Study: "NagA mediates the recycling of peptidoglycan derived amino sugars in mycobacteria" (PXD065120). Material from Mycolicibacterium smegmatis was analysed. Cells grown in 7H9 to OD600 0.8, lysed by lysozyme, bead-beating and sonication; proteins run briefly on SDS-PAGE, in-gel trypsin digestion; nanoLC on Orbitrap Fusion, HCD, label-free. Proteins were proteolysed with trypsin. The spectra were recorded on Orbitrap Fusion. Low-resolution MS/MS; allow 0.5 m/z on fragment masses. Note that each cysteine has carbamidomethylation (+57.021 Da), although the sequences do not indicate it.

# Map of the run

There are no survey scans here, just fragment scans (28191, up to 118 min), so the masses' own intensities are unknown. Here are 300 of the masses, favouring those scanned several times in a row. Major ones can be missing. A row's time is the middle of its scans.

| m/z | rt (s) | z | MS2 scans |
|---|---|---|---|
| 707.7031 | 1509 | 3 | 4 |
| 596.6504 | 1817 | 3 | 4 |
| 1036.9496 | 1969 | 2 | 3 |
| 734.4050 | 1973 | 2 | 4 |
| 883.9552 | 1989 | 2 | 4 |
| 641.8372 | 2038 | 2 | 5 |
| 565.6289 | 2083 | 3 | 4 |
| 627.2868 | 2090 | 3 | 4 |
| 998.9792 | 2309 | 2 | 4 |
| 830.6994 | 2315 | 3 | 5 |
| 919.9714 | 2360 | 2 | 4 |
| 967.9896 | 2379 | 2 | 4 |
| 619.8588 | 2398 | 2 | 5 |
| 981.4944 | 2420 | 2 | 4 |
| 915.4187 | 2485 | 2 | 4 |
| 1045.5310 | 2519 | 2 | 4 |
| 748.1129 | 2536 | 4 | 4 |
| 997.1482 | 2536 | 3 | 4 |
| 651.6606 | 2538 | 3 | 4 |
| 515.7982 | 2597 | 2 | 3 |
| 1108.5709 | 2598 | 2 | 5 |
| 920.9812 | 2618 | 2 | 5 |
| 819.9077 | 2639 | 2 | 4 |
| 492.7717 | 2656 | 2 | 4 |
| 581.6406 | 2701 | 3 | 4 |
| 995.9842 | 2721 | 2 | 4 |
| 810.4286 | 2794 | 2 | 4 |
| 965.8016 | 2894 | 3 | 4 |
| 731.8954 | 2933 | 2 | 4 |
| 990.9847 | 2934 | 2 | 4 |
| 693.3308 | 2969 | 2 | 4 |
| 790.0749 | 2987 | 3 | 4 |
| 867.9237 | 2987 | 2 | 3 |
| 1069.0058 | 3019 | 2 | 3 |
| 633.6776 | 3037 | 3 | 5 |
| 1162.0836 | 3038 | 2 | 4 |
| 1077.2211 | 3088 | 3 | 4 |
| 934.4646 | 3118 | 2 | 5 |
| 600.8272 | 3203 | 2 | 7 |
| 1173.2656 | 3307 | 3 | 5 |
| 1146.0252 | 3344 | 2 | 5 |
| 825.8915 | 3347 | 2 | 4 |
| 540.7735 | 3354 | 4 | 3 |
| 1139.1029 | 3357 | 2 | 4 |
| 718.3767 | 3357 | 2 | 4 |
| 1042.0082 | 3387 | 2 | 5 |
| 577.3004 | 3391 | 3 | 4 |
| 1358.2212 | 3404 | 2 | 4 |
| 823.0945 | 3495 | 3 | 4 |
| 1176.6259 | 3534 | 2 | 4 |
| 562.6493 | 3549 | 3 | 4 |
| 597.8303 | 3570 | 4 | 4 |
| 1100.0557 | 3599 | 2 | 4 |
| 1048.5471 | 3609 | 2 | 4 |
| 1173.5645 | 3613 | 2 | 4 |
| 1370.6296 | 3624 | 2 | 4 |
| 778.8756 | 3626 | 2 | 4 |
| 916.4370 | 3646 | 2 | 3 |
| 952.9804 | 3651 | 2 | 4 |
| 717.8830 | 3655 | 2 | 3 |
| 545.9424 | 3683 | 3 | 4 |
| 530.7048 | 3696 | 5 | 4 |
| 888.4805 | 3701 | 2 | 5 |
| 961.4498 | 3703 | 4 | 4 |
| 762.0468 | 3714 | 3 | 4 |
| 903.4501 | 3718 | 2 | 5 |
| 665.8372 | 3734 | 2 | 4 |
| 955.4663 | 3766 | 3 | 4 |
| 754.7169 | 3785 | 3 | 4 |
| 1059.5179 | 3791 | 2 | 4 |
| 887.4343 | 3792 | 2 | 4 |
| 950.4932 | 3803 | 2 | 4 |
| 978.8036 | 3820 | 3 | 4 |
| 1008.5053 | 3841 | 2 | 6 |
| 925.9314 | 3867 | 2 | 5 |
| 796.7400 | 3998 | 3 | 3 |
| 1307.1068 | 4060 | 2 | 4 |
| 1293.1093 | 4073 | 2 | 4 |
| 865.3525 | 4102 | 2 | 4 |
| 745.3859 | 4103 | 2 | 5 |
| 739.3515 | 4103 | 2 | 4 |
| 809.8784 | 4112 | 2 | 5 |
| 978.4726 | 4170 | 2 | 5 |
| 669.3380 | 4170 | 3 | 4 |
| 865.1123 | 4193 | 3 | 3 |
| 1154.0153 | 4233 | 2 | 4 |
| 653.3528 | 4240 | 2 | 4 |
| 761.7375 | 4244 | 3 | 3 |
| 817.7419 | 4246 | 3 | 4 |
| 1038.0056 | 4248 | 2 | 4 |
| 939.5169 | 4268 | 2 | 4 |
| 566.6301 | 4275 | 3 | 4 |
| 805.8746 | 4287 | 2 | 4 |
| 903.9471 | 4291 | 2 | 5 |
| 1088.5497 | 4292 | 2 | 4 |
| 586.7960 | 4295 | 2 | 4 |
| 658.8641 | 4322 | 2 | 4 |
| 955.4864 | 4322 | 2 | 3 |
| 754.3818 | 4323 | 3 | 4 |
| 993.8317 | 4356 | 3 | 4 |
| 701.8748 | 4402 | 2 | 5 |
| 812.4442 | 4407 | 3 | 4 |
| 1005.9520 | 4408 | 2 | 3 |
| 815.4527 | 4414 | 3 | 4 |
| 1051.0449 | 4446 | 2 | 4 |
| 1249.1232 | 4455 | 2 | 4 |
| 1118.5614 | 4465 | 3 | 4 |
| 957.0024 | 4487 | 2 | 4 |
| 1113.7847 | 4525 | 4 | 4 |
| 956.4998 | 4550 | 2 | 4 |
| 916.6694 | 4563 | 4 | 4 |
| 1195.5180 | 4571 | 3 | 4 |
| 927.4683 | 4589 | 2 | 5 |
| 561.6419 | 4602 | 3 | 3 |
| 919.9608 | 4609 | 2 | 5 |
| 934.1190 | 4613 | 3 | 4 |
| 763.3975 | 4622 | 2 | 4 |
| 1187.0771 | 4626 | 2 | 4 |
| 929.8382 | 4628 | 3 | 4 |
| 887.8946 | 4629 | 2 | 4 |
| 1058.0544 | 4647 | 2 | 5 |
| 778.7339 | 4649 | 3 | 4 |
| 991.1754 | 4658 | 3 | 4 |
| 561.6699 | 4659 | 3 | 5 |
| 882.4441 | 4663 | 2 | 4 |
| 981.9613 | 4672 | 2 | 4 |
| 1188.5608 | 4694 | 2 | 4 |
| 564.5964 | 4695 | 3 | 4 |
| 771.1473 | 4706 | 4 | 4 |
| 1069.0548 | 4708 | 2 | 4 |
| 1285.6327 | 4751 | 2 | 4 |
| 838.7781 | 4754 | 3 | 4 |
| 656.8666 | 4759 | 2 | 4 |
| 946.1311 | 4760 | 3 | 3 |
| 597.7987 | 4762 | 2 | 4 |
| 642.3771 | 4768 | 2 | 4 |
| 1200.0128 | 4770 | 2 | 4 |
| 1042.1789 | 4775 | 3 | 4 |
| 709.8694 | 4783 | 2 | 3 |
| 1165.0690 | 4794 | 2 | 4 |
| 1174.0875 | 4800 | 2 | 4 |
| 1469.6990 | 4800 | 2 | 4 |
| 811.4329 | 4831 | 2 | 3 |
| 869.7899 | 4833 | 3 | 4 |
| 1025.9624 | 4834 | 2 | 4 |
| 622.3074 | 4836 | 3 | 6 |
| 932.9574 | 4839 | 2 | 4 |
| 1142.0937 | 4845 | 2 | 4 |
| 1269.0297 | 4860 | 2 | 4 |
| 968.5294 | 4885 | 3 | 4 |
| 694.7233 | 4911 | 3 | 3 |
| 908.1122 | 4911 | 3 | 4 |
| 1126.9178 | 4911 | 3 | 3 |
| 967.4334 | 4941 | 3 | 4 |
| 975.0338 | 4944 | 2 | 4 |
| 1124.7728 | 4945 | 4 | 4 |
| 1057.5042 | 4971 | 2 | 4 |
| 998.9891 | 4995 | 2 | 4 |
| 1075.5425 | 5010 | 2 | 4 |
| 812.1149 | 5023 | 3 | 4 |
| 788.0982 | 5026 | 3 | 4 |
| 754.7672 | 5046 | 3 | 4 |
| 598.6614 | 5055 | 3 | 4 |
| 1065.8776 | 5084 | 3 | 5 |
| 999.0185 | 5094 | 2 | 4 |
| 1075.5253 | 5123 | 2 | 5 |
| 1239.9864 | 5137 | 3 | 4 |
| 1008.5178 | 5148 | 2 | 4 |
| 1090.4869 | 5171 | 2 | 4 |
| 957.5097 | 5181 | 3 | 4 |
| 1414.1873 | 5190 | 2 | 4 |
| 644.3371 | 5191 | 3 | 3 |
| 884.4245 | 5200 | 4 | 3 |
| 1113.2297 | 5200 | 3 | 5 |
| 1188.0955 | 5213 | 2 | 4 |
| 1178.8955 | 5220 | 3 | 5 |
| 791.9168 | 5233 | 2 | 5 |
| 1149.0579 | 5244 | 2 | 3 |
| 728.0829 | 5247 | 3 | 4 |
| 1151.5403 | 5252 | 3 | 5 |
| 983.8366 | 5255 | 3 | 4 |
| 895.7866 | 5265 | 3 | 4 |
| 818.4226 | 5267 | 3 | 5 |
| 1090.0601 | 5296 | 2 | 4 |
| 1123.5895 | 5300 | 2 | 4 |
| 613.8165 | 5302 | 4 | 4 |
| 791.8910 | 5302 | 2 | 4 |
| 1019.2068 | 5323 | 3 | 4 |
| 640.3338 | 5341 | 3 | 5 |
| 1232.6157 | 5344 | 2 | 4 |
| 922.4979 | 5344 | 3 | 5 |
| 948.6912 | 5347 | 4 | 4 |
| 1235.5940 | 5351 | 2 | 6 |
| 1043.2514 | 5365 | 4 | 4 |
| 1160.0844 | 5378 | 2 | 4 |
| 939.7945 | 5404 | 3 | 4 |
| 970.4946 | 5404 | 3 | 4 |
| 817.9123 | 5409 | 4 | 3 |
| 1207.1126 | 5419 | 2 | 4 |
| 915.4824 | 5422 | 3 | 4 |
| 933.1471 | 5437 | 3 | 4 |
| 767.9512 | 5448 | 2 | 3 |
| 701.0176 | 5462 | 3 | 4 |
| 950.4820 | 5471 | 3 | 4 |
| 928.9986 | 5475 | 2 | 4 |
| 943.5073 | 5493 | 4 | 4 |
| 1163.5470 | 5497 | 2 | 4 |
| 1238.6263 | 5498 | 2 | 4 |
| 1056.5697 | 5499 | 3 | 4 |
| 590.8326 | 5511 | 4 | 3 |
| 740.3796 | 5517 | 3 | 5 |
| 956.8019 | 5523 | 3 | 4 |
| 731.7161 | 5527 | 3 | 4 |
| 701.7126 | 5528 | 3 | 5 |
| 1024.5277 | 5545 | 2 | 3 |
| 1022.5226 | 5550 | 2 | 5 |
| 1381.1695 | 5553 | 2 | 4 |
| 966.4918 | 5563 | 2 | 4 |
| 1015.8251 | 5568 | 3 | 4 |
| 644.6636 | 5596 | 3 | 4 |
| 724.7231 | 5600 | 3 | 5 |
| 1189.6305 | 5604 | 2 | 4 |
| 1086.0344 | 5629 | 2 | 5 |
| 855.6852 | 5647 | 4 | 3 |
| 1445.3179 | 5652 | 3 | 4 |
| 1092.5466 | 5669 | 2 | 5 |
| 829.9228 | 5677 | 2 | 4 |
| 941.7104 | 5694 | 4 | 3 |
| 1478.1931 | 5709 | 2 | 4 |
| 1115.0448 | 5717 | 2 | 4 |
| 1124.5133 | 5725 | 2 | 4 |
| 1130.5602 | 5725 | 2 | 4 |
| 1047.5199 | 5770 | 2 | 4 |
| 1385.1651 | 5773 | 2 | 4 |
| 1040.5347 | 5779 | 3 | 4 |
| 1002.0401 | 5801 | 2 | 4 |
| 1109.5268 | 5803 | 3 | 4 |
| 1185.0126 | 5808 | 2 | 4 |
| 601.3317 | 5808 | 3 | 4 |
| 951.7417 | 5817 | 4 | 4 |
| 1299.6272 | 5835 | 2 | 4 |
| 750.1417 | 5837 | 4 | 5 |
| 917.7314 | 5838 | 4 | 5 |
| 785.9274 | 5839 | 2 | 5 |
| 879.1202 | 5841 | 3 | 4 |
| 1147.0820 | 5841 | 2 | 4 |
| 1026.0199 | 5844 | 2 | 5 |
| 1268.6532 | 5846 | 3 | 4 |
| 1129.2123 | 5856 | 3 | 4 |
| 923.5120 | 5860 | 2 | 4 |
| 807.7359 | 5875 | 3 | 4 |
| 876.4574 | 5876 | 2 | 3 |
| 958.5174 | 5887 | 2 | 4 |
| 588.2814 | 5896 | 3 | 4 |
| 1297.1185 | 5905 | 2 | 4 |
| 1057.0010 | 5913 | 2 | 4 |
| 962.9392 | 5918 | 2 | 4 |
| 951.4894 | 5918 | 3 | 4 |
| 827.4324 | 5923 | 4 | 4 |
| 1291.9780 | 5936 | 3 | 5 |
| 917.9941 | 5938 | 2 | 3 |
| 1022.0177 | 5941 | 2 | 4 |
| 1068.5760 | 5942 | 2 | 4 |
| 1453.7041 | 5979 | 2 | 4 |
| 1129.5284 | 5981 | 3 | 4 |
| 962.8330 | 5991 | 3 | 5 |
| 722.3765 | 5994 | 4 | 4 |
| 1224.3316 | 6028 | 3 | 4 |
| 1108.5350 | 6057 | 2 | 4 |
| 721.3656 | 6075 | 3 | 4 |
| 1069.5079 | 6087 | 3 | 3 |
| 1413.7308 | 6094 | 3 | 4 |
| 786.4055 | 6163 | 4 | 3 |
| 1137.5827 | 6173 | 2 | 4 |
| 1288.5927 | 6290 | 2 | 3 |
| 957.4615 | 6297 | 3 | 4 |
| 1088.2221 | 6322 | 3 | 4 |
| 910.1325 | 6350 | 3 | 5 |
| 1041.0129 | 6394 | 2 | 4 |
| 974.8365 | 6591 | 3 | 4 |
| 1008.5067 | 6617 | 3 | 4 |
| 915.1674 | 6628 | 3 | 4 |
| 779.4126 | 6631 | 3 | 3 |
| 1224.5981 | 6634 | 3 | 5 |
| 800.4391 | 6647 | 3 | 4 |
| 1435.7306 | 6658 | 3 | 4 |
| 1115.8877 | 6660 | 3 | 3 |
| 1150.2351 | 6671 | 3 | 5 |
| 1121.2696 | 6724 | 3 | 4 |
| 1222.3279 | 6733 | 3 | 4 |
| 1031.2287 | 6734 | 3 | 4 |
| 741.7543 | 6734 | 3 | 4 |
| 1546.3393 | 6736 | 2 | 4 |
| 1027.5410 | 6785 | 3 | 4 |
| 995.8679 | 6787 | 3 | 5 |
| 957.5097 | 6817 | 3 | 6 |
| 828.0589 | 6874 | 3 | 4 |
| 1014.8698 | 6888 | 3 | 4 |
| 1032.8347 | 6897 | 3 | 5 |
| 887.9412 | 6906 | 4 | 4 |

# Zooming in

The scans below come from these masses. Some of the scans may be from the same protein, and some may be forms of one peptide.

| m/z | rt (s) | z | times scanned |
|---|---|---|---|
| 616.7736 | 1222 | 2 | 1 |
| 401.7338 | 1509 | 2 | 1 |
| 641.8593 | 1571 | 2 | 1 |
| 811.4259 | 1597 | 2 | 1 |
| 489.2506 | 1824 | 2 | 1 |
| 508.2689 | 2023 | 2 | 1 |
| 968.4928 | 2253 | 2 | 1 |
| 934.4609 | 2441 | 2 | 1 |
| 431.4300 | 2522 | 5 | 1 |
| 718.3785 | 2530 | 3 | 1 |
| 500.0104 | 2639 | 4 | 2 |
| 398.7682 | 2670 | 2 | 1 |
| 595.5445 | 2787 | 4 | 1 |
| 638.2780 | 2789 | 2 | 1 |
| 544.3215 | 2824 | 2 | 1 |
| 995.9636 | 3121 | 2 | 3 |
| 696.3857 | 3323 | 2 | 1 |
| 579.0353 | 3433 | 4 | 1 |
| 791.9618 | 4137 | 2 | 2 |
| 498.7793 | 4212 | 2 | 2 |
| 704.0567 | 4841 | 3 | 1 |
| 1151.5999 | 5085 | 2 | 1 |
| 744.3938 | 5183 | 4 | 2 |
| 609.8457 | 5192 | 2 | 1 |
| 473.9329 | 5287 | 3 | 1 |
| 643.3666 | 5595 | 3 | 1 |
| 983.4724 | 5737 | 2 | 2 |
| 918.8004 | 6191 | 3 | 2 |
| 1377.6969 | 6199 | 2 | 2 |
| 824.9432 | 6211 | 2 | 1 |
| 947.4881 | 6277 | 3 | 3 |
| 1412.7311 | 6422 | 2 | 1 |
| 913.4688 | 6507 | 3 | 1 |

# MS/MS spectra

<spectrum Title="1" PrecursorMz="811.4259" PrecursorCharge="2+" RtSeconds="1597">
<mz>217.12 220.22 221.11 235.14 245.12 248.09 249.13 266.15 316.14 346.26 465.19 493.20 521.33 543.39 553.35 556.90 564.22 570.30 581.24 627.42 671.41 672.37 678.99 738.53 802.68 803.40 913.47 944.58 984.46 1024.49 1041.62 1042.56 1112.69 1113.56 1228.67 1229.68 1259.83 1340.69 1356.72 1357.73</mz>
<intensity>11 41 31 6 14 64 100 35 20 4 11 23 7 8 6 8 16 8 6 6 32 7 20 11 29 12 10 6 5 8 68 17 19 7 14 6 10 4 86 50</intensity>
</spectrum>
Best candidate: QHPFAPASDTPGLRK - 0.99
Source protein: Glycine dehydrogenase (decarboxylating) (gcvP, A0QYF7)
Assignments: {"249.13": "b2-NH3", "1356.72": "y13", "1041.62": "y10", "248.09": "b2-H2O", "1357.73": "y13 13C", "266.15": "b2", "671.41": "y6", "802.68": "parent-H2O^2+", "493.20": "b4-NH3", "678.99": "y13^2+", "1112.69": "y11", "1042.56": "y10 13C", "564.22": "b5-NH3", "803.40": "parent-NH3^2+", "738.53": "b14^2+ or y14-H2O^2+", "1259.83": "y12", "570.30": "y5", "556.90": "y11^2+", "521.33": "y10^2+", "1113.56": "y11 13C", "672.37": "y6 13C", "581.24": "b5", "944.58": "y9", "346.26": "b3-NH3"}

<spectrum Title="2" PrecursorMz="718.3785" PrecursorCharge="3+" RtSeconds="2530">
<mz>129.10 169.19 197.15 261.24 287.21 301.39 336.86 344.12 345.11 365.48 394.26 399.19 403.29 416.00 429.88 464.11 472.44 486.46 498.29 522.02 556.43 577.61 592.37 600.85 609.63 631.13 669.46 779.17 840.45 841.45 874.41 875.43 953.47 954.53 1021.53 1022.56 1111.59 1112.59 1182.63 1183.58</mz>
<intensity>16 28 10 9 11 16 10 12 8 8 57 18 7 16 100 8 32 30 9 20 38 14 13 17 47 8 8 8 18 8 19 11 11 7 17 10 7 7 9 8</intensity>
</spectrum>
Best candidate: RVHAHADAIASALGDAVVHDK - 0.99
Source protein: Glycine dehydrogenase (decarboxylating) (gcvP, A0QYF7)
Assignments: {"429.88": "b8^2+", "394.26": "b7^2+", "556.43": "y11^2+", "486.46": "b9^2+", "522.02": "b10^2+", "399.19": "y3", "840.45": "y8", "600.85": "b12^2+", "301.39": "b5^2+", "129.10": "a1 or y1-H2O", "953.47": "y9", "336.86": "b6^2+", "197.15": "b3^2+", "498.29": "y4", "1182.63": "y12", "464.11": "b4", "779.17": "b16^2+"}

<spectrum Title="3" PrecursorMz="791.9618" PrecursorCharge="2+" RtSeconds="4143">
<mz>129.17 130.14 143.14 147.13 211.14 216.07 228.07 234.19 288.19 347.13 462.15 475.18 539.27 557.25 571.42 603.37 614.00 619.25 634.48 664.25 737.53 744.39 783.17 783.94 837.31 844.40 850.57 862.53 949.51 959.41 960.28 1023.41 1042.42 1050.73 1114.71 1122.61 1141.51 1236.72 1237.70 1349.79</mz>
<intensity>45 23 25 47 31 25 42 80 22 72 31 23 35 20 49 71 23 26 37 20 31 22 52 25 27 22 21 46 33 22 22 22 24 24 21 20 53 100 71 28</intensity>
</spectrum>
Best candidate: ARPLGIEIVTADLSK - 0.99
Source protein: Glycine dehydrogenase (decarboxylating) (gcvP, A0QYF7)
Assignments: {"1236.72": "b12", "234.19": "y2", "347.13": "y3", "1237.70": "b12 13C", "783.17": "parent-H2O^2+", "147.13": "y1", "129.17": "y1-H2O", "228.07": "b2", "634.48": "y6", "949.51": "b9", "462.15": "y4", "211.14": "b2-NH3", "737.53": "b7", "1349.79": "b13", "216.07": "y2-H2O", "1050.73": "b10", "850.57": "b8"}

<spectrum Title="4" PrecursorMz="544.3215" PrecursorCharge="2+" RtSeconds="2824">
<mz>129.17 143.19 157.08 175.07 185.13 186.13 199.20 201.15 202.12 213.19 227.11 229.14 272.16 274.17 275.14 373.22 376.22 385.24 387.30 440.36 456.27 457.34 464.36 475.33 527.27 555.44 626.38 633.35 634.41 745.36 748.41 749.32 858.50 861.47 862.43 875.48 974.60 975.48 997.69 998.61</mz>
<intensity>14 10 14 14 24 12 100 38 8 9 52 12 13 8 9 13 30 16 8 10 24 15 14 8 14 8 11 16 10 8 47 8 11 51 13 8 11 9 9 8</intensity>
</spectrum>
Best candidate: ILIDSAVTAGK - 0.99
Source protein: NAD-specific glutamate dehydrogenase (gdh, A0R1C2)
Assignments: {"199.20": "a2", "227.11": "b2", "861.47": "y9", "748.41": "y8", "376.22": "y4", "633.35": "y7", "862.43": "y9 13C", "974.60": "y10", "275.14": "y3", "475.33": "y5", "749.32": "y8 13C"}

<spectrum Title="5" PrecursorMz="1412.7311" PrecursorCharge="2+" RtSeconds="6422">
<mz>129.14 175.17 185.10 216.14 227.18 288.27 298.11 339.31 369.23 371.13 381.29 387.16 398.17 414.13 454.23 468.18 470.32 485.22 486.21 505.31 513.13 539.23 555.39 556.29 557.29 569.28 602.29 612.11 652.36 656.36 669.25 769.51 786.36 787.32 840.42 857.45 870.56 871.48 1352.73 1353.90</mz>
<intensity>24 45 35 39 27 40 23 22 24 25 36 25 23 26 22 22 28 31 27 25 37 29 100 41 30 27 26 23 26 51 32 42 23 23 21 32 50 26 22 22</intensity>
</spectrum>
Best candidate: ALADTNTVAVSMIGQGYFDTLTPAVLR - 0.90
Source protein: Glycine dehydrogenase (decarboxylating) (gcvP, A0QYF7)
Assignments: {"555.39": "y5", "656.36": "y6", "870.56": "y8", "175.17": "y1", "769.51": "y7", "556.29": "y5 13C", "288.27": "y2", "185.10": "b2", "857.45": "b9", "669.25": "b7-H2O", "569.28": "b6-NH3", "871.48": "y8 13C", "387.16": "y3", "371.13": "b4", "369.23": "y3-H2O", "786.36": "b8", "1352.73": "y12", "1353.90": "y12 13C", "454.23": "b5-H2O", "840.42": "b9-NH3"}

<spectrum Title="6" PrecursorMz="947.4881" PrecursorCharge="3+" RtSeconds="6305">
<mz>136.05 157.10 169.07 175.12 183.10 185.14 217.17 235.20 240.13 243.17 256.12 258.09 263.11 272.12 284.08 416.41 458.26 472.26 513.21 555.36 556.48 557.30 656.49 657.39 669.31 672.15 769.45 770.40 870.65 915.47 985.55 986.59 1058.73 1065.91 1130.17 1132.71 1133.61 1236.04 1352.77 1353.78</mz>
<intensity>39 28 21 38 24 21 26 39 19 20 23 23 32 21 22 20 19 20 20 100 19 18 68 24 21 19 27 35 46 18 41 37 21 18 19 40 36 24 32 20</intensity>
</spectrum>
Against scan 5, the neutral mass is about 15.99 Da heavier. Recurring here: scan 5's b2, y1, y5, y6, y8 and y12.
Best candidate: ALADTNTVAVSM[+15.9949]IGQGYFDTLTPAVLR - 0.99
Source protein: Glycine dehydrogenase (decarboxylating) (gcvP, A0QYF7)
Assignments: {"555.36": "y5", "656.49": "y6", "870.65": "y8", "985.55": "y9", "1132.71": "y10", "136.05": "imm. Y", "175.12": "y1", "1133.61": "y10 13C", "1352.77": "y12", "157.10": "a2 or y1-H2O", "769.45": "y7 or y14^2+", "1236.04": "y23^2+", "657.39": "y6 13C", "256.12": "b3", "185.14": "b2", "669.31": "b7-H2O", "472.26": "b5", "1353.78": "y12 13C", "556.48": "y5 13C", "458.26": "y4"}

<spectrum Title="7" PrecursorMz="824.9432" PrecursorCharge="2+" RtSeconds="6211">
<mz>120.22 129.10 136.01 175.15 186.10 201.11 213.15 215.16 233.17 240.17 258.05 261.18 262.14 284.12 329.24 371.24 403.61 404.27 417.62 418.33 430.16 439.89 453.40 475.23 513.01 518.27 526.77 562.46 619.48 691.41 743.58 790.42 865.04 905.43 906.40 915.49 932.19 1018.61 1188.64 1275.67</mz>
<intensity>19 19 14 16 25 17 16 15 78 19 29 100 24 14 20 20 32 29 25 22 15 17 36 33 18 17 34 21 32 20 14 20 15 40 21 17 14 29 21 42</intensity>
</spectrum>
Best candidate: LFISGLLDVTDNVDK - 0.99
Source protein: NAD-specific glutamate dehydrogenase (gdh, A0R1C2)
Assignments: {"261.18": "b2", "233.17": "a2", "1275.67": "y12", "905.43": "y8", "453.40": "y8^2+", "475.23": "y4", "1018.61": "y9", "262.14": "y2", "1188.64": "y11", "906.40": "y8 13C", "691.41": "y6", "790.42": "y7", "129.10": "y1-H2O", "120.22": "imm. F", "518.27": "b5"}

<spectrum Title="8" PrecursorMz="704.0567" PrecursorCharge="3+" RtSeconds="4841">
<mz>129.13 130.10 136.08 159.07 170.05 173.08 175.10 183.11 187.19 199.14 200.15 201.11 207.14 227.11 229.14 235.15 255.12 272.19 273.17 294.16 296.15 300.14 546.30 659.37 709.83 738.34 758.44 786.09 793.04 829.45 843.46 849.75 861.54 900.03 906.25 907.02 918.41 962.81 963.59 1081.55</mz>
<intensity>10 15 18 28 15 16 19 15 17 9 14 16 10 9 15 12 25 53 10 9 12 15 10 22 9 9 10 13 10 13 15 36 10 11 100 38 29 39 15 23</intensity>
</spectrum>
Best candidate: WLLNYRPQPLAVGAEINR - 0.90
Source protein: NAD-specific glutamate dehydrogenase (gdh, A0R1C2)
Assignments: {"906.25": "y16^2+", "272.19": "a2", "962.81": "y17^2+", "849.75": "y15^2+", "159.07": "imm. W", "659.37": "y6", "175.10": "y1", "136.08": "imm. Y", "300.14": "b2", "829.45": "y8", "758.44": "y7"}

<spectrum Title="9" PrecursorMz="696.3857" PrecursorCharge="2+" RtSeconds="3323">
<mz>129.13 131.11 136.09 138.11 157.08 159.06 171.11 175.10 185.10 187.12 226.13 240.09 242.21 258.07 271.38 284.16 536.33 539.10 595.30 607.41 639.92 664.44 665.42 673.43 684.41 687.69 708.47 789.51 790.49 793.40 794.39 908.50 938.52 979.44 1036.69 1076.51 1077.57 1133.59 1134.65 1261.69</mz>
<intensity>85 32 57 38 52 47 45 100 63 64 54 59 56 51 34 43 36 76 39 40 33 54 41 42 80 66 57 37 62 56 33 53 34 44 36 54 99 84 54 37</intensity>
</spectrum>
Best candidate: LAIRDDIYGSLR - 0.99
Source protein: NAD-specific glutamate dehydrogenase (gdh, A0R1C2)
Assignments: {"175.10": "y1", "684.41": "b6", "687.69": "parent-H2O^2+", "185.10": "b2", "708.47": "y6", "136.09": "imm. Y", "157.08": "a2 or y1-H2O", "595.30": "y5", "938.52": "y8", "639.92": "y11^2+"}

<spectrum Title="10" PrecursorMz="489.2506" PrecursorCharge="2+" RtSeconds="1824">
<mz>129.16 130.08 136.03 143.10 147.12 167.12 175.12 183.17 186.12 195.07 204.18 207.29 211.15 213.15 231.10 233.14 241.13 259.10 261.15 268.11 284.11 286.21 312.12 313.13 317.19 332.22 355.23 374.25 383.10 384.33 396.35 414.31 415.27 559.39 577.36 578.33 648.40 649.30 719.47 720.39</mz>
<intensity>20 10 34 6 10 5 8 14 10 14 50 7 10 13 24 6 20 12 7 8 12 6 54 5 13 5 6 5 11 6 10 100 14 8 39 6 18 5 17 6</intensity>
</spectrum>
Best candidate: EEAAYPLGK - 0.99
Source protein: Glycine dehydrogenase (decarboxylating) (gcvP, A0QYF7)
Assignments: {"414.31": "y4", "312.12": "b3-H2O", "204.18": "y2", "577.36": "y5", "136.03": "imm. Y", "231.10": "a2", "241.13": "b2-H2O", "129.16": "y1-H2O", "648.40": "y6", "719.47": "y7", "415.27": "y4 13C", "317.19": "y3", "259.10": "b2", "383.10": "b4-H2O", "186.12": "y2-H2O", "147.12": "y1", "559.39": "y5-H2O", "578.33": "y5 13C", "720.39": "y7 13C", "649.30": "y6 13C"}

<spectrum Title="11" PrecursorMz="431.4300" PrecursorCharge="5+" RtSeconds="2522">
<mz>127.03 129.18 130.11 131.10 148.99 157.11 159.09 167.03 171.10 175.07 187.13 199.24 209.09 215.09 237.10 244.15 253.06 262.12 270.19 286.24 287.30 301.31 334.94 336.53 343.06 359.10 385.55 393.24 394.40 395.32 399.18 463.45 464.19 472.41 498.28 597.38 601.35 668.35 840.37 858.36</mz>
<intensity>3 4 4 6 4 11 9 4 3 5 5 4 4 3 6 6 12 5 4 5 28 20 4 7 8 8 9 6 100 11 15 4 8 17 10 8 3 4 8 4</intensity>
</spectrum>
The same neutral mass as scan 2, in a different charge state and at about the same time. Recurring here: scan 2's b4, b5^2+, b7^2+, y3, y4 and y8.
Best candidate: RVHAHADAIASALGDAVVHDK - 0.99
Source protein: Glycine dehydrogenase (decarboxylating) (gcvP, A0QYF7)
Assignments: {"394.40": "b7^2+", "301.31": "b5^2+", "399.18": "y3", "498.28": "y4", "840.37": "y8", "597.38": "y5", "464.19": "b4", "393.24": "b3", "244.15": "y2-H2O", "262.12": "y2", "858.36": "b8", "668.35": "y6", "601.35": "b5"}

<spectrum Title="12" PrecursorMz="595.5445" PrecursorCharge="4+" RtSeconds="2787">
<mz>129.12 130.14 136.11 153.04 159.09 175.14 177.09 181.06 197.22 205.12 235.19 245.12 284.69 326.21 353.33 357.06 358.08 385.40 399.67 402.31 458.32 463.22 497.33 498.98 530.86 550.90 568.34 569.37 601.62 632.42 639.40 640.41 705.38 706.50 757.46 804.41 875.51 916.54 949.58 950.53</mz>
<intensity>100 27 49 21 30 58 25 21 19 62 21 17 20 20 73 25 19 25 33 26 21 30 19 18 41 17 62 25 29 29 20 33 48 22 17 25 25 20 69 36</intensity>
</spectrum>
Best candidate: FGVPM[+15.9949]GFGGPHAGYLAVHANHAR - 0.90
Source protein: Glycine dehydrogenase (decarboxylating) (gcvP, A0QYF7)
Assignments: {"353.33": "y6^2+", "205.12": "b2", "568.34": "y5", "175.14": "y1", "136.11": "imm. Y", "705.38": "y6", "640.41": "y12^2+", "875.51": "y8", "569.37": "y5 13C", "177.09": "a2", "804.41": "y7", "706.50": "y6 13C", "284.69": "y5^2+", "916.54": "y18^2+", "497.33": "y4", "757.46": "y14^2+", "550.90": "b11^2+"}

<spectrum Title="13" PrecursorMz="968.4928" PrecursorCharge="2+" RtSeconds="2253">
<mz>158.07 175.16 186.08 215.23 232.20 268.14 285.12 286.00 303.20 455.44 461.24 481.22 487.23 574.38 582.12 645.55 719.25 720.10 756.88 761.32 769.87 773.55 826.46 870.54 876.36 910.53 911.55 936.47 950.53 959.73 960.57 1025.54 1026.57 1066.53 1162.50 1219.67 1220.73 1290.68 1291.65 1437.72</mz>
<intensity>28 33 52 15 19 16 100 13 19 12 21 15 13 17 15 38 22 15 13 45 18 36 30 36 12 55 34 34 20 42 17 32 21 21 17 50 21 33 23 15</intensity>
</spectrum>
Best candidate: NAVLTFAGHDHQASALGAR - 0.99
Source protein: Carbohydrate kinase FGGY (MSMEI_1337, I7F889)
Assignments: {"285.12": "b3", "910.53": "y9", "186.08": "b2", "1219.67": "y12", "959.73": "parent-H2O^2+", "645.55": "y7", "773.55": "y8", "1290.68": "y13", "175.16": "y1", "1025.54": "y10", "826.46": "y16^2+", "158.07": "a2 or y1-NH3", "719.25": "y14^2+", "1220.73": "y12 13C", "1026.57": "b10", "303.20": "y3", "769.87": "y15^2+", "574.38": "y6", "1162.50": "y11", "268.14": "b3-NH3", "1437.72": "y14", "481.22": "b5-H2O", "487.23": "y5", "876.36": "y17^2+"}

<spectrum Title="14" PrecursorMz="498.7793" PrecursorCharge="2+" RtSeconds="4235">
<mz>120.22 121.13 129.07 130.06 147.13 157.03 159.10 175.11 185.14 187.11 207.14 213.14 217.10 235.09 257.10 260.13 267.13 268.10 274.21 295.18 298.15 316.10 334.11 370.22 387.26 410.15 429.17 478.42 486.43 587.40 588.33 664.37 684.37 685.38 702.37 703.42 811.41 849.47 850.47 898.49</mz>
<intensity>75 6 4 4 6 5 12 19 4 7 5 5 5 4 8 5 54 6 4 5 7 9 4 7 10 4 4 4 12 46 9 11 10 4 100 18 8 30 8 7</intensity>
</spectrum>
Best candidate: FFDTVLVR - 0.99
Source protein: Glycine dehydrogenase (decarboxylating) (gcvP, A0QYF7)
Assignments: {"702.37": "y6", "267.13": "a2", "587.40": "y5", "849.47": "y7", "175.11": "y1", "703.42": "y6 13C", "486.43": "y4", "684.37": "y6-H2O", "387.26": "y3", "588.33": "y5 13C", "257.10": "y2-NH3", "850.47": "y7 13C", "370.22": "y3-NH3", "295.18": "b2", "157.03": "y1-H2O", "274.21": "y2", "410.15": "b3"}

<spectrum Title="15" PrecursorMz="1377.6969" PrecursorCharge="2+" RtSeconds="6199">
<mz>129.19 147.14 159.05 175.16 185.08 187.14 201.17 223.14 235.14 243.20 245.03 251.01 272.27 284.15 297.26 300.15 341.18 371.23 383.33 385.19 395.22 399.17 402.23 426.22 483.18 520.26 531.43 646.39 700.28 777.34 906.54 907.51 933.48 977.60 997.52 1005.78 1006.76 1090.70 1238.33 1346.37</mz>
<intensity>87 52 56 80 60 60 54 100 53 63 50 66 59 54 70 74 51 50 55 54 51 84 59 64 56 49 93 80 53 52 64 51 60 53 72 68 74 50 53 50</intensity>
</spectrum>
Best candidate: HIGPDESAVATM[+15.9949]LDVIGVSSLDELAAK - 0.90
Source protein: Glycine dehydrogenase (decarboxylating) (gcvP, A0QYF7)
Assignments: {"223.14": "a2", "531.43": "y5", "129.19": "y1-H2O", "646.39": "y6", "251.01": "b2", "906.54": "b9", "933.48": "y9", "402.23": "y4", "977.60": "b10", "147.14": "y1", "520.26": "b5"}

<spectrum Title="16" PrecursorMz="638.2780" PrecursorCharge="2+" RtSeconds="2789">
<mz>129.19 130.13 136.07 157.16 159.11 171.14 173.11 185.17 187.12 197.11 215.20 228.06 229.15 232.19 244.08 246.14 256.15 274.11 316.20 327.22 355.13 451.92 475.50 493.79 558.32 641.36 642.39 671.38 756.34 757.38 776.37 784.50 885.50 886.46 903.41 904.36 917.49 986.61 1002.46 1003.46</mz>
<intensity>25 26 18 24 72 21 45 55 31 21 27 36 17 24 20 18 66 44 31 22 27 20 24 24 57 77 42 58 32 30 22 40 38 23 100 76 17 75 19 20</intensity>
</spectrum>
Best candidate: DGTVFDSSYER - 0.99
Source protein: Peptidyl-prolyl cis-trans isomerase (MSMEG_3434, A0QXV0)
Assignments: {"903.41": "y7", "641.36": "y5", "256.15": "b3-H2O", "173.11": "b2", "274.11": "b3", "642.39": "y5 13C", "756.34": "y6", "355.13": "b4-H2O", "157.16": "y1-H2O", "1002.46": "y8", "136.07": "imm. Y", "246.14": "a3"}

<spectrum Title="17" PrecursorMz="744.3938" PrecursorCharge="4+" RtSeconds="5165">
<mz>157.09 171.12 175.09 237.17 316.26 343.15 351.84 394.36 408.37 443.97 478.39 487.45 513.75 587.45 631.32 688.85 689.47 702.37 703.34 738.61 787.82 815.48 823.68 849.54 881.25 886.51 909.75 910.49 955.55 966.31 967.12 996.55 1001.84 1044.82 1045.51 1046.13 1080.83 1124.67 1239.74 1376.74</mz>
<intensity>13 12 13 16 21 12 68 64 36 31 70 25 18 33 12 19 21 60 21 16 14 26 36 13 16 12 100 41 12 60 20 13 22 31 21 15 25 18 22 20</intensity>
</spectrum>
Against scan 14, this peptide measures about 1978.00 Da heavier. Recurring here: scan 14's y1, y5 and y7.
Best candidate: VHAHADAIASALGDAVVHDKFFDTVLVR - 0.99
Source protein: Glycine dehydrogenase (decarboxylating) (gcvP, A0QYF7)
Assignments: {"909.75": "y16^2+", "351.84": "b7^2+ or y6^2+", "702.37": "b7 or y6", "966.31": "y17^2+", "408.37": "b8^2+", "823.68": "y14^2+", "587.45": "y5", "443.97": "b9^2+ or b14^3+", "1044.82": "y19^2+", "815.48": "b8", "1080.83": "y20^2+", "487.45": "b10^2+", "1239.74": "y10", "1001.84": "y18^2+", "316.26": "b6^2+", "1376.74": "y11", "688.85": "y11^2+", "1124.67": "y9", "237.17": "b2", "881.25": "y15^2+", "738.61": "y12^2+", "175.09": "y1", "849.54": "y7", "996.55": "y8", "157.09": "y1-H2O", "886.51": "b9", "631.32": "b6", "955.55": "b10-H2O"}

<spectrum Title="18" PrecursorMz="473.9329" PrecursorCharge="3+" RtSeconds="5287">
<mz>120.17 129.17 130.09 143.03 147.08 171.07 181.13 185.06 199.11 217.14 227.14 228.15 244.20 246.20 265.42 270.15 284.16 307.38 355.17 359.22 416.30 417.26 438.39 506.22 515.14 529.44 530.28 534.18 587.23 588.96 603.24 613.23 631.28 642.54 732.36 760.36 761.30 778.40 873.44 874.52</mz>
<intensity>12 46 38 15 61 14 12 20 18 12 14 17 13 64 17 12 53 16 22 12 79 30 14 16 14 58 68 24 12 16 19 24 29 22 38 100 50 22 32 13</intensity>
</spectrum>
Best candidate: EDFRTEILGLVK - 0.99
Source protein: NAD-specific glutamate dehydrogenase (gdh, A0R1C2)
Assignments: {"760.36": "b6-H2O", "416.30": "y4", "530.28": "b4-H2O", "246.20": "y2", "147.08": "y1", "529.44": "y5", "761.30": "b6-H2O 13C", "129.17": "y1-H2O", "873.44": "b7-H2O", "417.26": "y4 13C", "631.28": "b5-H2O", "642.54": "y6", "778.40": "b6", "265.42": "y5^2+", "227.14": "b2-H2O", "515.14": "y9^2+", "874.52": "b7-H2O 13C", "120.17": "imm. F", "359.22": "y3", "217.14": "a2"}

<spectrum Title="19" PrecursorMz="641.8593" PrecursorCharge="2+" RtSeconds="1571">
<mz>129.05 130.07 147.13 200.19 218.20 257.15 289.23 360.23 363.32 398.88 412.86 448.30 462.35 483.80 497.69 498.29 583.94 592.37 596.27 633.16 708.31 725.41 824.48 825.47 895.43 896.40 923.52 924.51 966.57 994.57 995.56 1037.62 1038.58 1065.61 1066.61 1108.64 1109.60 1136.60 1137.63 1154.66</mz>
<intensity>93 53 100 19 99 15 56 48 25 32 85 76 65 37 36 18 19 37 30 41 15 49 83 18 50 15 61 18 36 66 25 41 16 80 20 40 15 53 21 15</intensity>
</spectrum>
Best candidate: VPGRADEVVAAAK - 0.99
Source protein: Glycine dehydrogenase (decarboxylating) (gcvP, A0QYF7)
Assignments: {"147.13": "y1", "218.20": "y2", "129.05": "y1-H2O", "412.86": "b8^2+", "824.48": "b8", "1065.61": "b11", "994.57": "b10", "462.35": "b9^2+", "923.52": "b9", "289.23": "y3", "1136.60": "b12", "725.41": "b7", "360.23": "y4", "633.16": "parent-H2O^2+", "592.37": "y12^2+", "596.27": "b6", "995.56": "b10 13C", "363.32": "b7^2+", "1137.63": "b12 13C", "1066.61": "b11 13C", "200.19": "y2-H2O", "924.51": "b9 13C", "825.47": "b8 13C", "708.31": "b7-NH3"}

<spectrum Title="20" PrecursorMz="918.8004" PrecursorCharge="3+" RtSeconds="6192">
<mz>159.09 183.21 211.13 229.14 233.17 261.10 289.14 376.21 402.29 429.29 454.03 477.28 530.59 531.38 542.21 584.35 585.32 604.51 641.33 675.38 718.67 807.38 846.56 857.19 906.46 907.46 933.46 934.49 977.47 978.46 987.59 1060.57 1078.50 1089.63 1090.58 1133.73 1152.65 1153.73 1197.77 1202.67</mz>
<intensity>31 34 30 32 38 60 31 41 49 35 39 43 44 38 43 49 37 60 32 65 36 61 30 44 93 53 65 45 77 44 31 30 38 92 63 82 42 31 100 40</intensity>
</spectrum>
The same neutral mass as scan 15, in a different charge state and at about the same time. Shared peaks include that scan's b9, b10, y4 and y9.
Best candidate: HIGPDESAVATM[+15.9949]LDVIGVSSLDELAAK - 0.90
Source protein: Glycine dehydrogenase (decarboxylating) (gcvP, A0QYF7)
Assignments: {"906.46": "b9", "1089.63": "y11", "977.47": "b10", "933.46": "y9", "1090.58": "y11 13C", "807.38": "b8", "907.46": "b9 13C", "402.29": "y4", "934.49": "y9 13C", "978.46": "b10 13C", "1202.67": "y12", "454.03": "b9^2+", "1078.50": "b11", "233.17": "b2-H2O", "289.14": "y3", "846.56": "y8", "1060.57": "b11-H2O"}

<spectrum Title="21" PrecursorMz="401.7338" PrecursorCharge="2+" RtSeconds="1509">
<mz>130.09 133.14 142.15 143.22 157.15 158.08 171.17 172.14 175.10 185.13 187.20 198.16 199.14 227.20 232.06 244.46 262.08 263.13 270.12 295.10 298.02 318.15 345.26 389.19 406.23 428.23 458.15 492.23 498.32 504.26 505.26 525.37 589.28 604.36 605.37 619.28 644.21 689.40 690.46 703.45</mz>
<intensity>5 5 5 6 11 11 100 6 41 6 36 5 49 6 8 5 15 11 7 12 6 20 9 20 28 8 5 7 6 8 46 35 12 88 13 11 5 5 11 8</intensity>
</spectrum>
Best candidate: VVVVACR - 0.99
Source protein: Glycine dehydrogenase (decarboxylating) (gcvP, A0QYF7)
Assignments: {"171.17": "a2", "604.36": "y5", "199.14": "b2", "505.26": "y4", "175.10": "y1", "406.23": "y3", "389.19": "y3-NH3", "318.15": "y2-NH3", "605.37": "y5 13C", "158.08": "y1-NH3", "157.15": "y1-H2O", "703.45": "y6", "270.12": "a3"}

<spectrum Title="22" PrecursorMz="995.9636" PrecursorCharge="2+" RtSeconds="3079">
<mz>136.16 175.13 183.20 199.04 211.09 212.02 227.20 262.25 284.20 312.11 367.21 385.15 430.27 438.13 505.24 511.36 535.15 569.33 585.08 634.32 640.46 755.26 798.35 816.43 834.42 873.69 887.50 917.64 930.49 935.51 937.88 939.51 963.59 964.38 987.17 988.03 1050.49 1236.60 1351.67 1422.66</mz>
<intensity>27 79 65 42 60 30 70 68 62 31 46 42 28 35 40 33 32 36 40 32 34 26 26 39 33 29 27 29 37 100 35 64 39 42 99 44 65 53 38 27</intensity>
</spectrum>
Best candidate: LPEGTAADSVDTSLENESR - 0.99
Source protein: NAD-specific glutamate dehydrogenase (gdh, A0R1C2)
Assignments: {"935.51": "y8", "987.17": "parent-H2O^2+", "175.13": "y1", "262.25": "y2", "1050.49": "y9", "183.20": "a2", "939.51": "y18^2+", "211.09": "b2", "1236.60": "y11", "505.24": "y4", "1351.67": "y12", "569.33": "b6", "640.46": "b7", "834.42": "y7", "634.32": "y5", "312.11": "a3", "1422.66": "y13", "755.26": "b8", "798.35": "y15^2+"}

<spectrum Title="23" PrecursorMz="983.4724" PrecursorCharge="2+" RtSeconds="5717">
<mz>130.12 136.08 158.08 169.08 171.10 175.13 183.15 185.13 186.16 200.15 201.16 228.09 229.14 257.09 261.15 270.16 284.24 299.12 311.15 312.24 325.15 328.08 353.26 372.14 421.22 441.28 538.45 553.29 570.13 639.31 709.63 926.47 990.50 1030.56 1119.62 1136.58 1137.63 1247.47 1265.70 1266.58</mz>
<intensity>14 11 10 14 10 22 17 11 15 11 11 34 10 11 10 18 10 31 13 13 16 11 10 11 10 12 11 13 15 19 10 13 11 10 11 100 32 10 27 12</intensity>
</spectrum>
Best candidate: LNAAAEMEPITWTEFSR - 0.99
Source protein: Glycine dehydrogenase (decarboxylating) (gcvP, A0QYF7)
Assignments: {"1136.58": "y9", "228.09": "b2", "1137.63": "y9 13C", "299.12": "b3", "1265.70": "y10", "175.13": "y1", "639.31": "y5", "926.47": "y7", "553.29": "b6-NH3", "441.28": "b5", "1266.58": "y10 13C", "538.45": "y4", "1119.62": "y9-NH3", "200.15": "a2", "353.26": "b4-NH3", "158.08": "y1-NH3"}

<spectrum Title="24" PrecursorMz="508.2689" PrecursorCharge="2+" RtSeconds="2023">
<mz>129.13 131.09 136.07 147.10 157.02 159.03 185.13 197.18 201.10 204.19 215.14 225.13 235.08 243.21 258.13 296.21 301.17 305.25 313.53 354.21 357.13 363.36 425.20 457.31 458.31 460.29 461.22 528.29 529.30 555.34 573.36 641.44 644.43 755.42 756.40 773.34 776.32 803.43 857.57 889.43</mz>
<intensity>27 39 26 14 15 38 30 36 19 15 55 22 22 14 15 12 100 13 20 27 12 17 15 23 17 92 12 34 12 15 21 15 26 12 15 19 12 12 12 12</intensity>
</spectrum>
Best candidate: ELEALPSEK - 0.99
Source protein: NAD-specific glutamate dehydrogenase (gdh, A0R1C2)
Assignments: {"460.29": "y4", "215.14": "a2", "354.21": "b3-H2O", "129.13": "y1-H2O", "644.43": "y6", "225.13": "b2-H2O", "573.36": "y5", "773.34": "y7", "363.36": "y3", "425.20": "b4-H2O", "756.40": "y7-NH3", "555.34": "y5-H2O", "147.10": "y1", "243.21": "b2", "461.22": "y4 13C", "755.42": "y7-H2O"}

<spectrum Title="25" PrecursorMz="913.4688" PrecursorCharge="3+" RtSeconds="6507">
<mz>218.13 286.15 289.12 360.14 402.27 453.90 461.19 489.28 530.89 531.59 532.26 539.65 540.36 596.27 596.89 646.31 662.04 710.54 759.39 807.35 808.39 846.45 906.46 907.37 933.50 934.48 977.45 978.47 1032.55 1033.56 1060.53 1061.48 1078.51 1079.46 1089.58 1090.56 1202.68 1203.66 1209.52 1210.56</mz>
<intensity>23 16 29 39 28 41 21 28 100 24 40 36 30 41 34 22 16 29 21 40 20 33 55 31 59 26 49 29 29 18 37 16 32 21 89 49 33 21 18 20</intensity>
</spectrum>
Compared with scan 15, this peptide measures about 15.99 Da lighter. Recurring here: scan 15's b9, b10, y4, y6 and y9.
Best candidate: HIGPDESAVATMLDVIGVSSLDELAAK - 0.99
Source protein: Glycine dehydrogenase (decarboxylating) (gcvP, A0QYF7)
Assignments: {"1089.58": "y11", "933.50": "y9", "906.46": "b9", "1090.56": "y11 13C", "977.45": "b10", "453.90": "b9^2+", "807.35": "b8", "1060.53": "b11-H2O", "539.65": "b11^2+", "1202.68": "y12", "846.45": "y8", "1078.51": "b11", "907.37": "b9 13C", "1032.55": "y10", "978.47": "b10 13C", "289.12": "y3", "710.54": "b14-H2O^2+", "489.28": "b10^2+", "402.27": "y4", "934.48": "y9 13C", "218.13": "y2", "646.31": "y6", "759.39": "y7", "1079.46": "b11 13C", "1203.66": "y12 13C", "808.39": "b8 13C", "1209.52": "b12", "1033.56": "y10 13C", "662.04": "b13^2+", "1061.48": "b11-H2O 13C"}

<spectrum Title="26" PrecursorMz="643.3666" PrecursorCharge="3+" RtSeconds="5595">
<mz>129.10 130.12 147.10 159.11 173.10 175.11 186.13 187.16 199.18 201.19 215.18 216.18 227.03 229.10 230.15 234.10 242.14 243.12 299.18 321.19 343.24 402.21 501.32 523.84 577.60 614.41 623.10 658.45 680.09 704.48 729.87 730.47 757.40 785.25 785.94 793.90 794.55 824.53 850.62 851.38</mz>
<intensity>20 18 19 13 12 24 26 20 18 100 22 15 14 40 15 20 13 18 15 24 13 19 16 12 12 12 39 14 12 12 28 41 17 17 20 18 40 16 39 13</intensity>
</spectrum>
Best candidate: DIIQTIPRPELFALSSK - 0.90
Source protein: NAD-specific glutamate dehydrogenase (gdh, A0R1C2)
Assignments: {"201.19": "a2", "229.10": "b2", "623.10": "y11^2+", "850.62": "y15^2+", "729.87": "y13^2+", "321.19": "y3", "129.10": "y1-H2O", "234.10": "y2", "147.10": "y1", "793.90": "y14^2+"}

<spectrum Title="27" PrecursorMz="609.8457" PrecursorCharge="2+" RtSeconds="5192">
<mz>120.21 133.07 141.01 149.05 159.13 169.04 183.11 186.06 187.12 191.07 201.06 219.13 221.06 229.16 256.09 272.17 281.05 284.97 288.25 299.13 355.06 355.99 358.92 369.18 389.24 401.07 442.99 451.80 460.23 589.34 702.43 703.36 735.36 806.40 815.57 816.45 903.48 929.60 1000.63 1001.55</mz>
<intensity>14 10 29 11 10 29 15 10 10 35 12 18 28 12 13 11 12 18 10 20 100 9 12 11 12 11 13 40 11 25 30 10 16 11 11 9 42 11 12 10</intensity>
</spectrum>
Best candidate: AFANLIEATLR - 0.99
Source protein: NAD-specific glutamate dehydrogenase (gdh, A0R1C2)
Assignments: {"903.48": "a9", "191.07": "a2", "702.43": "y6", "589.34": "y5", "219.13": "b2", "120.21": "imm. F", "201.06": "b2-H2O", "1000.63": "y9", "389.24": "y3", "460.23": "y4", "929.60": "y8", "272.17": "b3-H2O", "815.57": "y7", "703.36": "y6 13C", "1001.55": "y9 13C", "288.25": "y2"}

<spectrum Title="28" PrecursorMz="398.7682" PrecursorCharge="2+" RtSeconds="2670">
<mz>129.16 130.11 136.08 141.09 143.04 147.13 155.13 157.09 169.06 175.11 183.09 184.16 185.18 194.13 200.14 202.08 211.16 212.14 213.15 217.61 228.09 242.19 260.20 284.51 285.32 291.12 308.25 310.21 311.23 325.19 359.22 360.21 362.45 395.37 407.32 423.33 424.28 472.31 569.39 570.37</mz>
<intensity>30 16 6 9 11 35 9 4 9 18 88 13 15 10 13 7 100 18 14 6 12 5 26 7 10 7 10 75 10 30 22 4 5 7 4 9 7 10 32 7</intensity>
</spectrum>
Best candidate: LNPLVIK - 0.99
Source protein: NAD-specific glutamate dehydrogenase (gdh, A0R1C2)
Assignments: {"211.16": "b2-NH3", "147.13": "y1", "569.39": "y5", "129.16": "y1-H2O", "325.19": "b3", "260.20": "y2", "359.22": "y3", "200.14": "a2", "228.09": "b2", "285.32": "y5^2+", "472.31": "y4", "570.37": "y5 13C", "242.19": "y2-H2O", "360.21": "y3 13C"}

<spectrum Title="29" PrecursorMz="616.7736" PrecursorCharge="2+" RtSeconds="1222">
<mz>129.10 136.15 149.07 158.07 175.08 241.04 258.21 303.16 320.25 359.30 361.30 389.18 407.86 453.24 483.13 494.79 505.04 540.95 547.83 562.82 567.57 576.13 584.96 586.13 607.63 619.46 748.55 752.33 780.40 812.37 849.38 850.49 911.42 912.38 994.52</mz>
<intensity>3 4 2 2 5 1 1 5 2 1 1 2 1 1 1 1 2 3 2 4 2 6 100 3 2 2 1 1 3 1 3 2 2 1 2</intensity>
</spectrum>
Best candidate: YRTETEMM[+15.9949]R - 0.70 / YRTETEM[+15.9949]MR - 0.15
The peaks do not settle the modification site.
Source protein: Glycine dehydrogenase (decarboxylating) (gcvP, A0QYF7)
Assignments, assuming the first: {"175.08": "y1", "303.16": "b2-NH3", "780.40": "b6", "320.25": "b2", "453.24": "y3"}

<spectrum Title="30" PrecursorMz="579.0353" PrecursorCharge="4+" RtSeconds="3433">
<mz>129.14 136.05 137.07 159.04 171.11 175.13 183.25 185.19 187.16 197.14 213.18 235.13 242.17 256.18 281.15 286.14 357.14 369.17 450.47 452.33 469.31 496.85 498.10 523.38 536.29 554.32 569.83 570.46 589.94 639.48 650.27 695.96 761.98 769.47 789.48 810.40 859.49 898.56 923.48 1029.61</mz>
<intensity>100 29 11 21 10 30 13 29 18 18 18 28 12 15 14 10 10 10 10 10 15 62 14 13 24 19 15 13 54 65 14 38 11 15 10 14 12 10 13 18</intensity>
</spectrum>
Best candidate: GAPHTADCLLVADWNRPYTR - 0.99
Source protein: Glycine dehydrogenase (decarboxylating) (gcvP, A0QYF7)
Assignments: {"129.14": "b2", "639.48": "y10^2+", "496.85": "y7^2+", "589.94": "y9^2+", "695.96": "y11^2+", "175.13": "y1", "136.05": "imm. Y", "536.29": "y4", "159.04": "imm. W", "554.32": "y8^2+", "810.40": "b8", "650.27": "b7", "923.48": "b9", "789.48": "y6-NH3"}

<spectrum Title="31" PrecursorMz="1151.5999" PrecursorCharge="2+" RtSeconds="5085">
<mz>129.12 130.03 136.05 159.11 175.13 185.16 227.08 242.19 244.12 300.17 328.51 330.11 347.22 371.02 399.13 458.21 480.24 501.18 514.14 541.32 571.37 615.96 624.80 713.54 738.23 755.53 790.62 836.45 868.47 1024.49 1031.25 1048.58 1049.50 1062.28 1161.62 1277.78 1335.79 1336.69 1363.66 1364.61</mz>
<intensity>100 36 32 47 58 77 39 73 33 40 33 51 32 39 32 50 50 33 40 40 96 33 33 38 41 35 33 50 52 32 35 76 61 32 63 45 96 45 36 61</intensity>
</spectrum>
Best candidate: LALKDDVLASDLPDQEVFASR - 0.99
Source protein: NAD-specific glutamate dehydrogenase (gdh, A0R1C2)
Assignments: {"571.37": "b11^2+", "185.16": "b2", "1048.58": "y9", "1161.62": "y10", "1049.50": "y9 13C", "175.13": "y1", "868.47": "b8", "480.24": "y4", "836.45": "y7", "541.32": "b5", "1363.66": "y12", "755.53": "b7"}

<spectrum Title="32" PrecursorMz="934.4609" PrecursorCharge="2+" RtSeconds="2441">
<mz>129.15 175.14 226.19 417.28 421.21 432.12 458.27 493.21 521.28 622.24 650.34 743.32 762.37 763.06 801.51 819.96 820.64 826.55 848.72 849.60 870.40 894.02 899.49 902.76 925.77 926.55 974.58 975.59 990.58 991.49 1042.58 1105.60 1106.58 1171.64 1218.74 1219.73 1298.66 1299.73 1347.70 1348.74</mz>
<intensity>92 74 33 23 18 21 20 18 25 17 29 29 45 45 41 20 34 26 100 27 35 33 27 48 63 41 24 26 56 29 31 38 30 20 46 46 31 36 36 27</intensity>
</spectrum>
Best candidate: ATGPGHELDSSGTAEALVR - 0.99
Source protein: Carbohydrate kinase FGGY (MSMEI_1337, I7F889)
Assignments: {"848.72": "y17^2+", "175.14": "y1", "925.77": "parent-H2O^2+", "990.58": "y10", "1218.74": "y12", "1105.60": "y11", "1347.70": "y13", "1106.58": "y11 13C", "650.34": "b7", "991.49": "y10 13C", "743.32": "y14^2+", "1348.74": "y13 13C", "521.28": "b6", "458.27": "y4", "819.96": "y16^2+", "493.21": "a6", "622.24": "a7"}

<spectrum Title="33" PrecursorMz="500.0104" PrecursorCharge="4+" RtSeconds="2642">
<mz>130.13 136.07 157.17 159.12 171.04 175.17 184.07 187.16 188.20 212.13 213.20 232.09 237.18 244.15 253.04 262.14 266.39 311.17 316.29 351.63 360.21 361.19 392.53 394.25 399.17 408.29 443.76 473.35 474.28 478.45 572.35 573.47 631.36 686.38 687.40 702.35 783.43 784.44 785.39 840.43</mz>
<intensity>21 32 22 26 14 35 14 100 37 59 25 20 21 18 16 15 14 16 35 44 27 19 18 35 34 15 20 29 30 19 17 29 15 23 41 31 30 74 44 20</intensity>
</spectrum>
Relative to scan 11, this peptide measures about 156.10 Da lighter. Shared peaks include that scan's y2, y3 and y8. Moved by the same mass, divided by the ion's charge: scan 11's b3 to 237.18 (b2 here), b7^2+ to 316.29 (b6^2+ here), b8 to 702.35 (b7 here).
Best candidate: VHAHADAIASALGDAVVHDK - 0.90
Source protein: Glycine dehydrogenase (decarboxylating) (gcvP, A0QYF7)
Assignments: {"351.63": "b7^2+", "316.29": "b6^2+", "399.17": "y3", "702.35": "b7", "783.43": "y7", "130.13": "y1-NH3", "237.18": "b2", "840.43": "y8", "443.76": "b9^2+", "478.45": "b10-H2O^2+", "244.15": "y2-H2O", "631.36": "b6", "262.14": "y2", "408.29": "b8^2+"}

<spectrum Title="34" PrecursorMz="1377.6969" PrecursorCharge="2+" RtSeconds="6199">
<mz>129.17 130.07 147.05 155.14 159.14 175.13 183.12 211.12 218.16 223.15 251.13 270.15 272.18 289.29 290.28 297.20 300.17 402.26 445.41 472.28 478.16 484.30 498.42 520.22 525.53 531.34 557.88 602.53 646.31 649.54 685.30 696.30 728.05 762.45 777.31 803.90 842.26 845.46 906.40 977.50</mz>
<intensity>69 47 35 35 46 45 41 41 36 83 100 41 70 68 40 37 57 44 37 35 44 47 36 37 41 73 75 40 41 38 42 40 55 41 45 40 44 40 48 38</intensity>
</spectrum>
The same precursor as scan 15 and at about the same time. The peaks in common include that scan's b2, b5, b9, b10, y1, y4, y5 and y6.
Best candidate: HIGPDESAVATM[+15.9949]LDVIGVSSLDELAAK - 0.90
Source protein: Glycine dehydrogenase (decarboxylating) (gcvP, A0QYF7)
Assignments: {"251.13": "b2", "223.15": "a2", "531.34": "y5", "289.29": "y3", "906.40": "b9", "402.26": "y4", "646.31": "y6", "977.50": "b10", "520.22": "b5", "218.16": "y2", "147.05": "y1"}

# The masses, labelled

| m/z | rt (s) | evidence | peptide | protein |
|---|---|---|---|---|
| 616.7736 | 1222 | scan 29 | YRTETEMM[+15.9949]R (site uncertain) | gcvP |
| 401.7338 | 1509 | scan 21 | VVVVACR | gcvP |
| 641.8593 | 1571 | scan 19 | VPGRADEVVAAAK | gcvP |
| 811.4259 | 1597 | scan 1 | QHPFAPASDTPGLRK | gcvP |
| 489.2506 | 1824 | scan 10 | EEAAYPLGK | gcvP |
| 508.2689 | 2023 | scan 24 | ELEALPSEK | gdh |
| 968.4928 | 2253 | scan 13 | NAVLTFAGHDHQASALGAR | Carbohydrate kinase FGGY (I7F889) |
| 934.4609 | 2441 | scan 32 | ATGPGHELDSSGTAEALVR | Carbohydrate kinase FGGY (I7F889) |
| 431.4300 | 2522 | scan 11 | RVHAHADAIASALGDAVVHDK | gcvP |
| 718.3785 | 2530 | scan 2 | RVHAHADAIASALGDAVVHDK | gcvP |
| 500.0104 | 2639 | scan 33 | VHAHADAIASALGDAVVHDK | gcvP |
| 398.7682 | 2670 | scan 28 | LNPLVIK | gdh |
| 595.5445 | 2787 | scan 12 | FGVPM[+15.9949]GFGGPHAGYLAVHANHAR | gcvP |
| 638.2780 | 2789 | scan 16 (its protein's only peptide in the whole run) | DGTVFDSSYER | Peptidyl-prolyl cis-trans isomerase (A0QXV0) (rests on one peptide) |
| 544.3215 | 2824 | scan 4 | ILIDSAVTAGK | gdh |
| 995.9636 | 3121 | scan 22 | LPEGTAADSVDTSLENESR | gdh |
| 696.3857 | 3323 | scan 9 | LAIRDDIYGSLR | gdh |
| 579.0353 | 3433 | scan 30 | GAPHTADCLLVADWNRPYTR | gcvP |
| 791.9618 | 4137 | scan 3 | ARPLGIEIVTADLSK | gcvP |
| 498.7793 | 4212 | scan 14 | FFDTVLVR | gcvP |
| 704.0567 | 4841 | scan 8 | WLLNYRPQPLAVGAEINR | gdh |
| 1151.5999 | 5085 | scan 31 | LALKDDVLASDLPDQEVFASR | gdh |
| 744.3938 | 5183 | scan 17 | VHAHADAIASALGDAVVHDKFFDTVLVR | gcvP |
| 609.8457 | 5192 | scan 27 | AFANLIEATLR | gdh |
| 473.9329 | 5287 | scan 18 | EDFRTEILGLVK | gdh |
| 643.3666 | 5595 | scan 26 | DIIQTIPRPELFALSSK | gdh |
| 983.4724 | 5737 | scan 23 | LNAAAEMEPITWTEFSR | gcvP |
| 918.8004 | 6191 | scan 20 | HIGPDESAVATM[+15.9949]LDVIGVSSLDELAAK | gcvP |
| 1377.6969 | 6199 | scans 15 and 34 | HIGPDESAVATM[+15.9949]LDVIGVSSLDELAAK | gcvP |
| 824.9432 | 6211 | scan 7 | LFISGLLDVTDNVDK | gdh |
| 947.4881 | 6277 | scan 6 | ALADTNTVAVSM[+15.9949]IGQGYFDTLTPAVLR | gcvP |
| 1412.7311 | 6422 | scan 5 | ALADTNTVAVSMIGQGYFDTLTPAVLR | gcvP |
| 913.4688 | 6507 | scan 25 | HIGPDESAVATMLDVIGVSSLDELAAK | gcvP |

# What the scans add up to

- Scans 1, 2, 3, 5, 6, 10, 11, 12, 14, 15, 17, 19, 20, 21, 23, 25, 29, 30, 33 and 34: 15 peptides of Glycine dehydrogenase (decarboxylating) (gcvP, A0QYF7). These scans cover residues 16-42, 79-105, 196-210, 278-300, 368-409, 471-479, 505-536, 608-614 and 885-913 of its 946 residues.
- Scans 4, 7, 8, 9, 18, 22, 24, 26, 27, 28 and 31: 11 peptides of NAD-specific glutamate dehydrogenase (gdh, A0R1C2). These scans cover residues 334-350, 433-451, 713-723, 744-750, 790-801, 848-862, 1155-1165, 1227-1235, 1261-1281, 1389-1406 and 1511-1522 of its 1594 residues.
- Scans 13 and 32: 2 peptides of Carbohydrate kinase FGGY (MSMEI_1337, I7F889). These scans cover residues 256-293 of its 448 residues.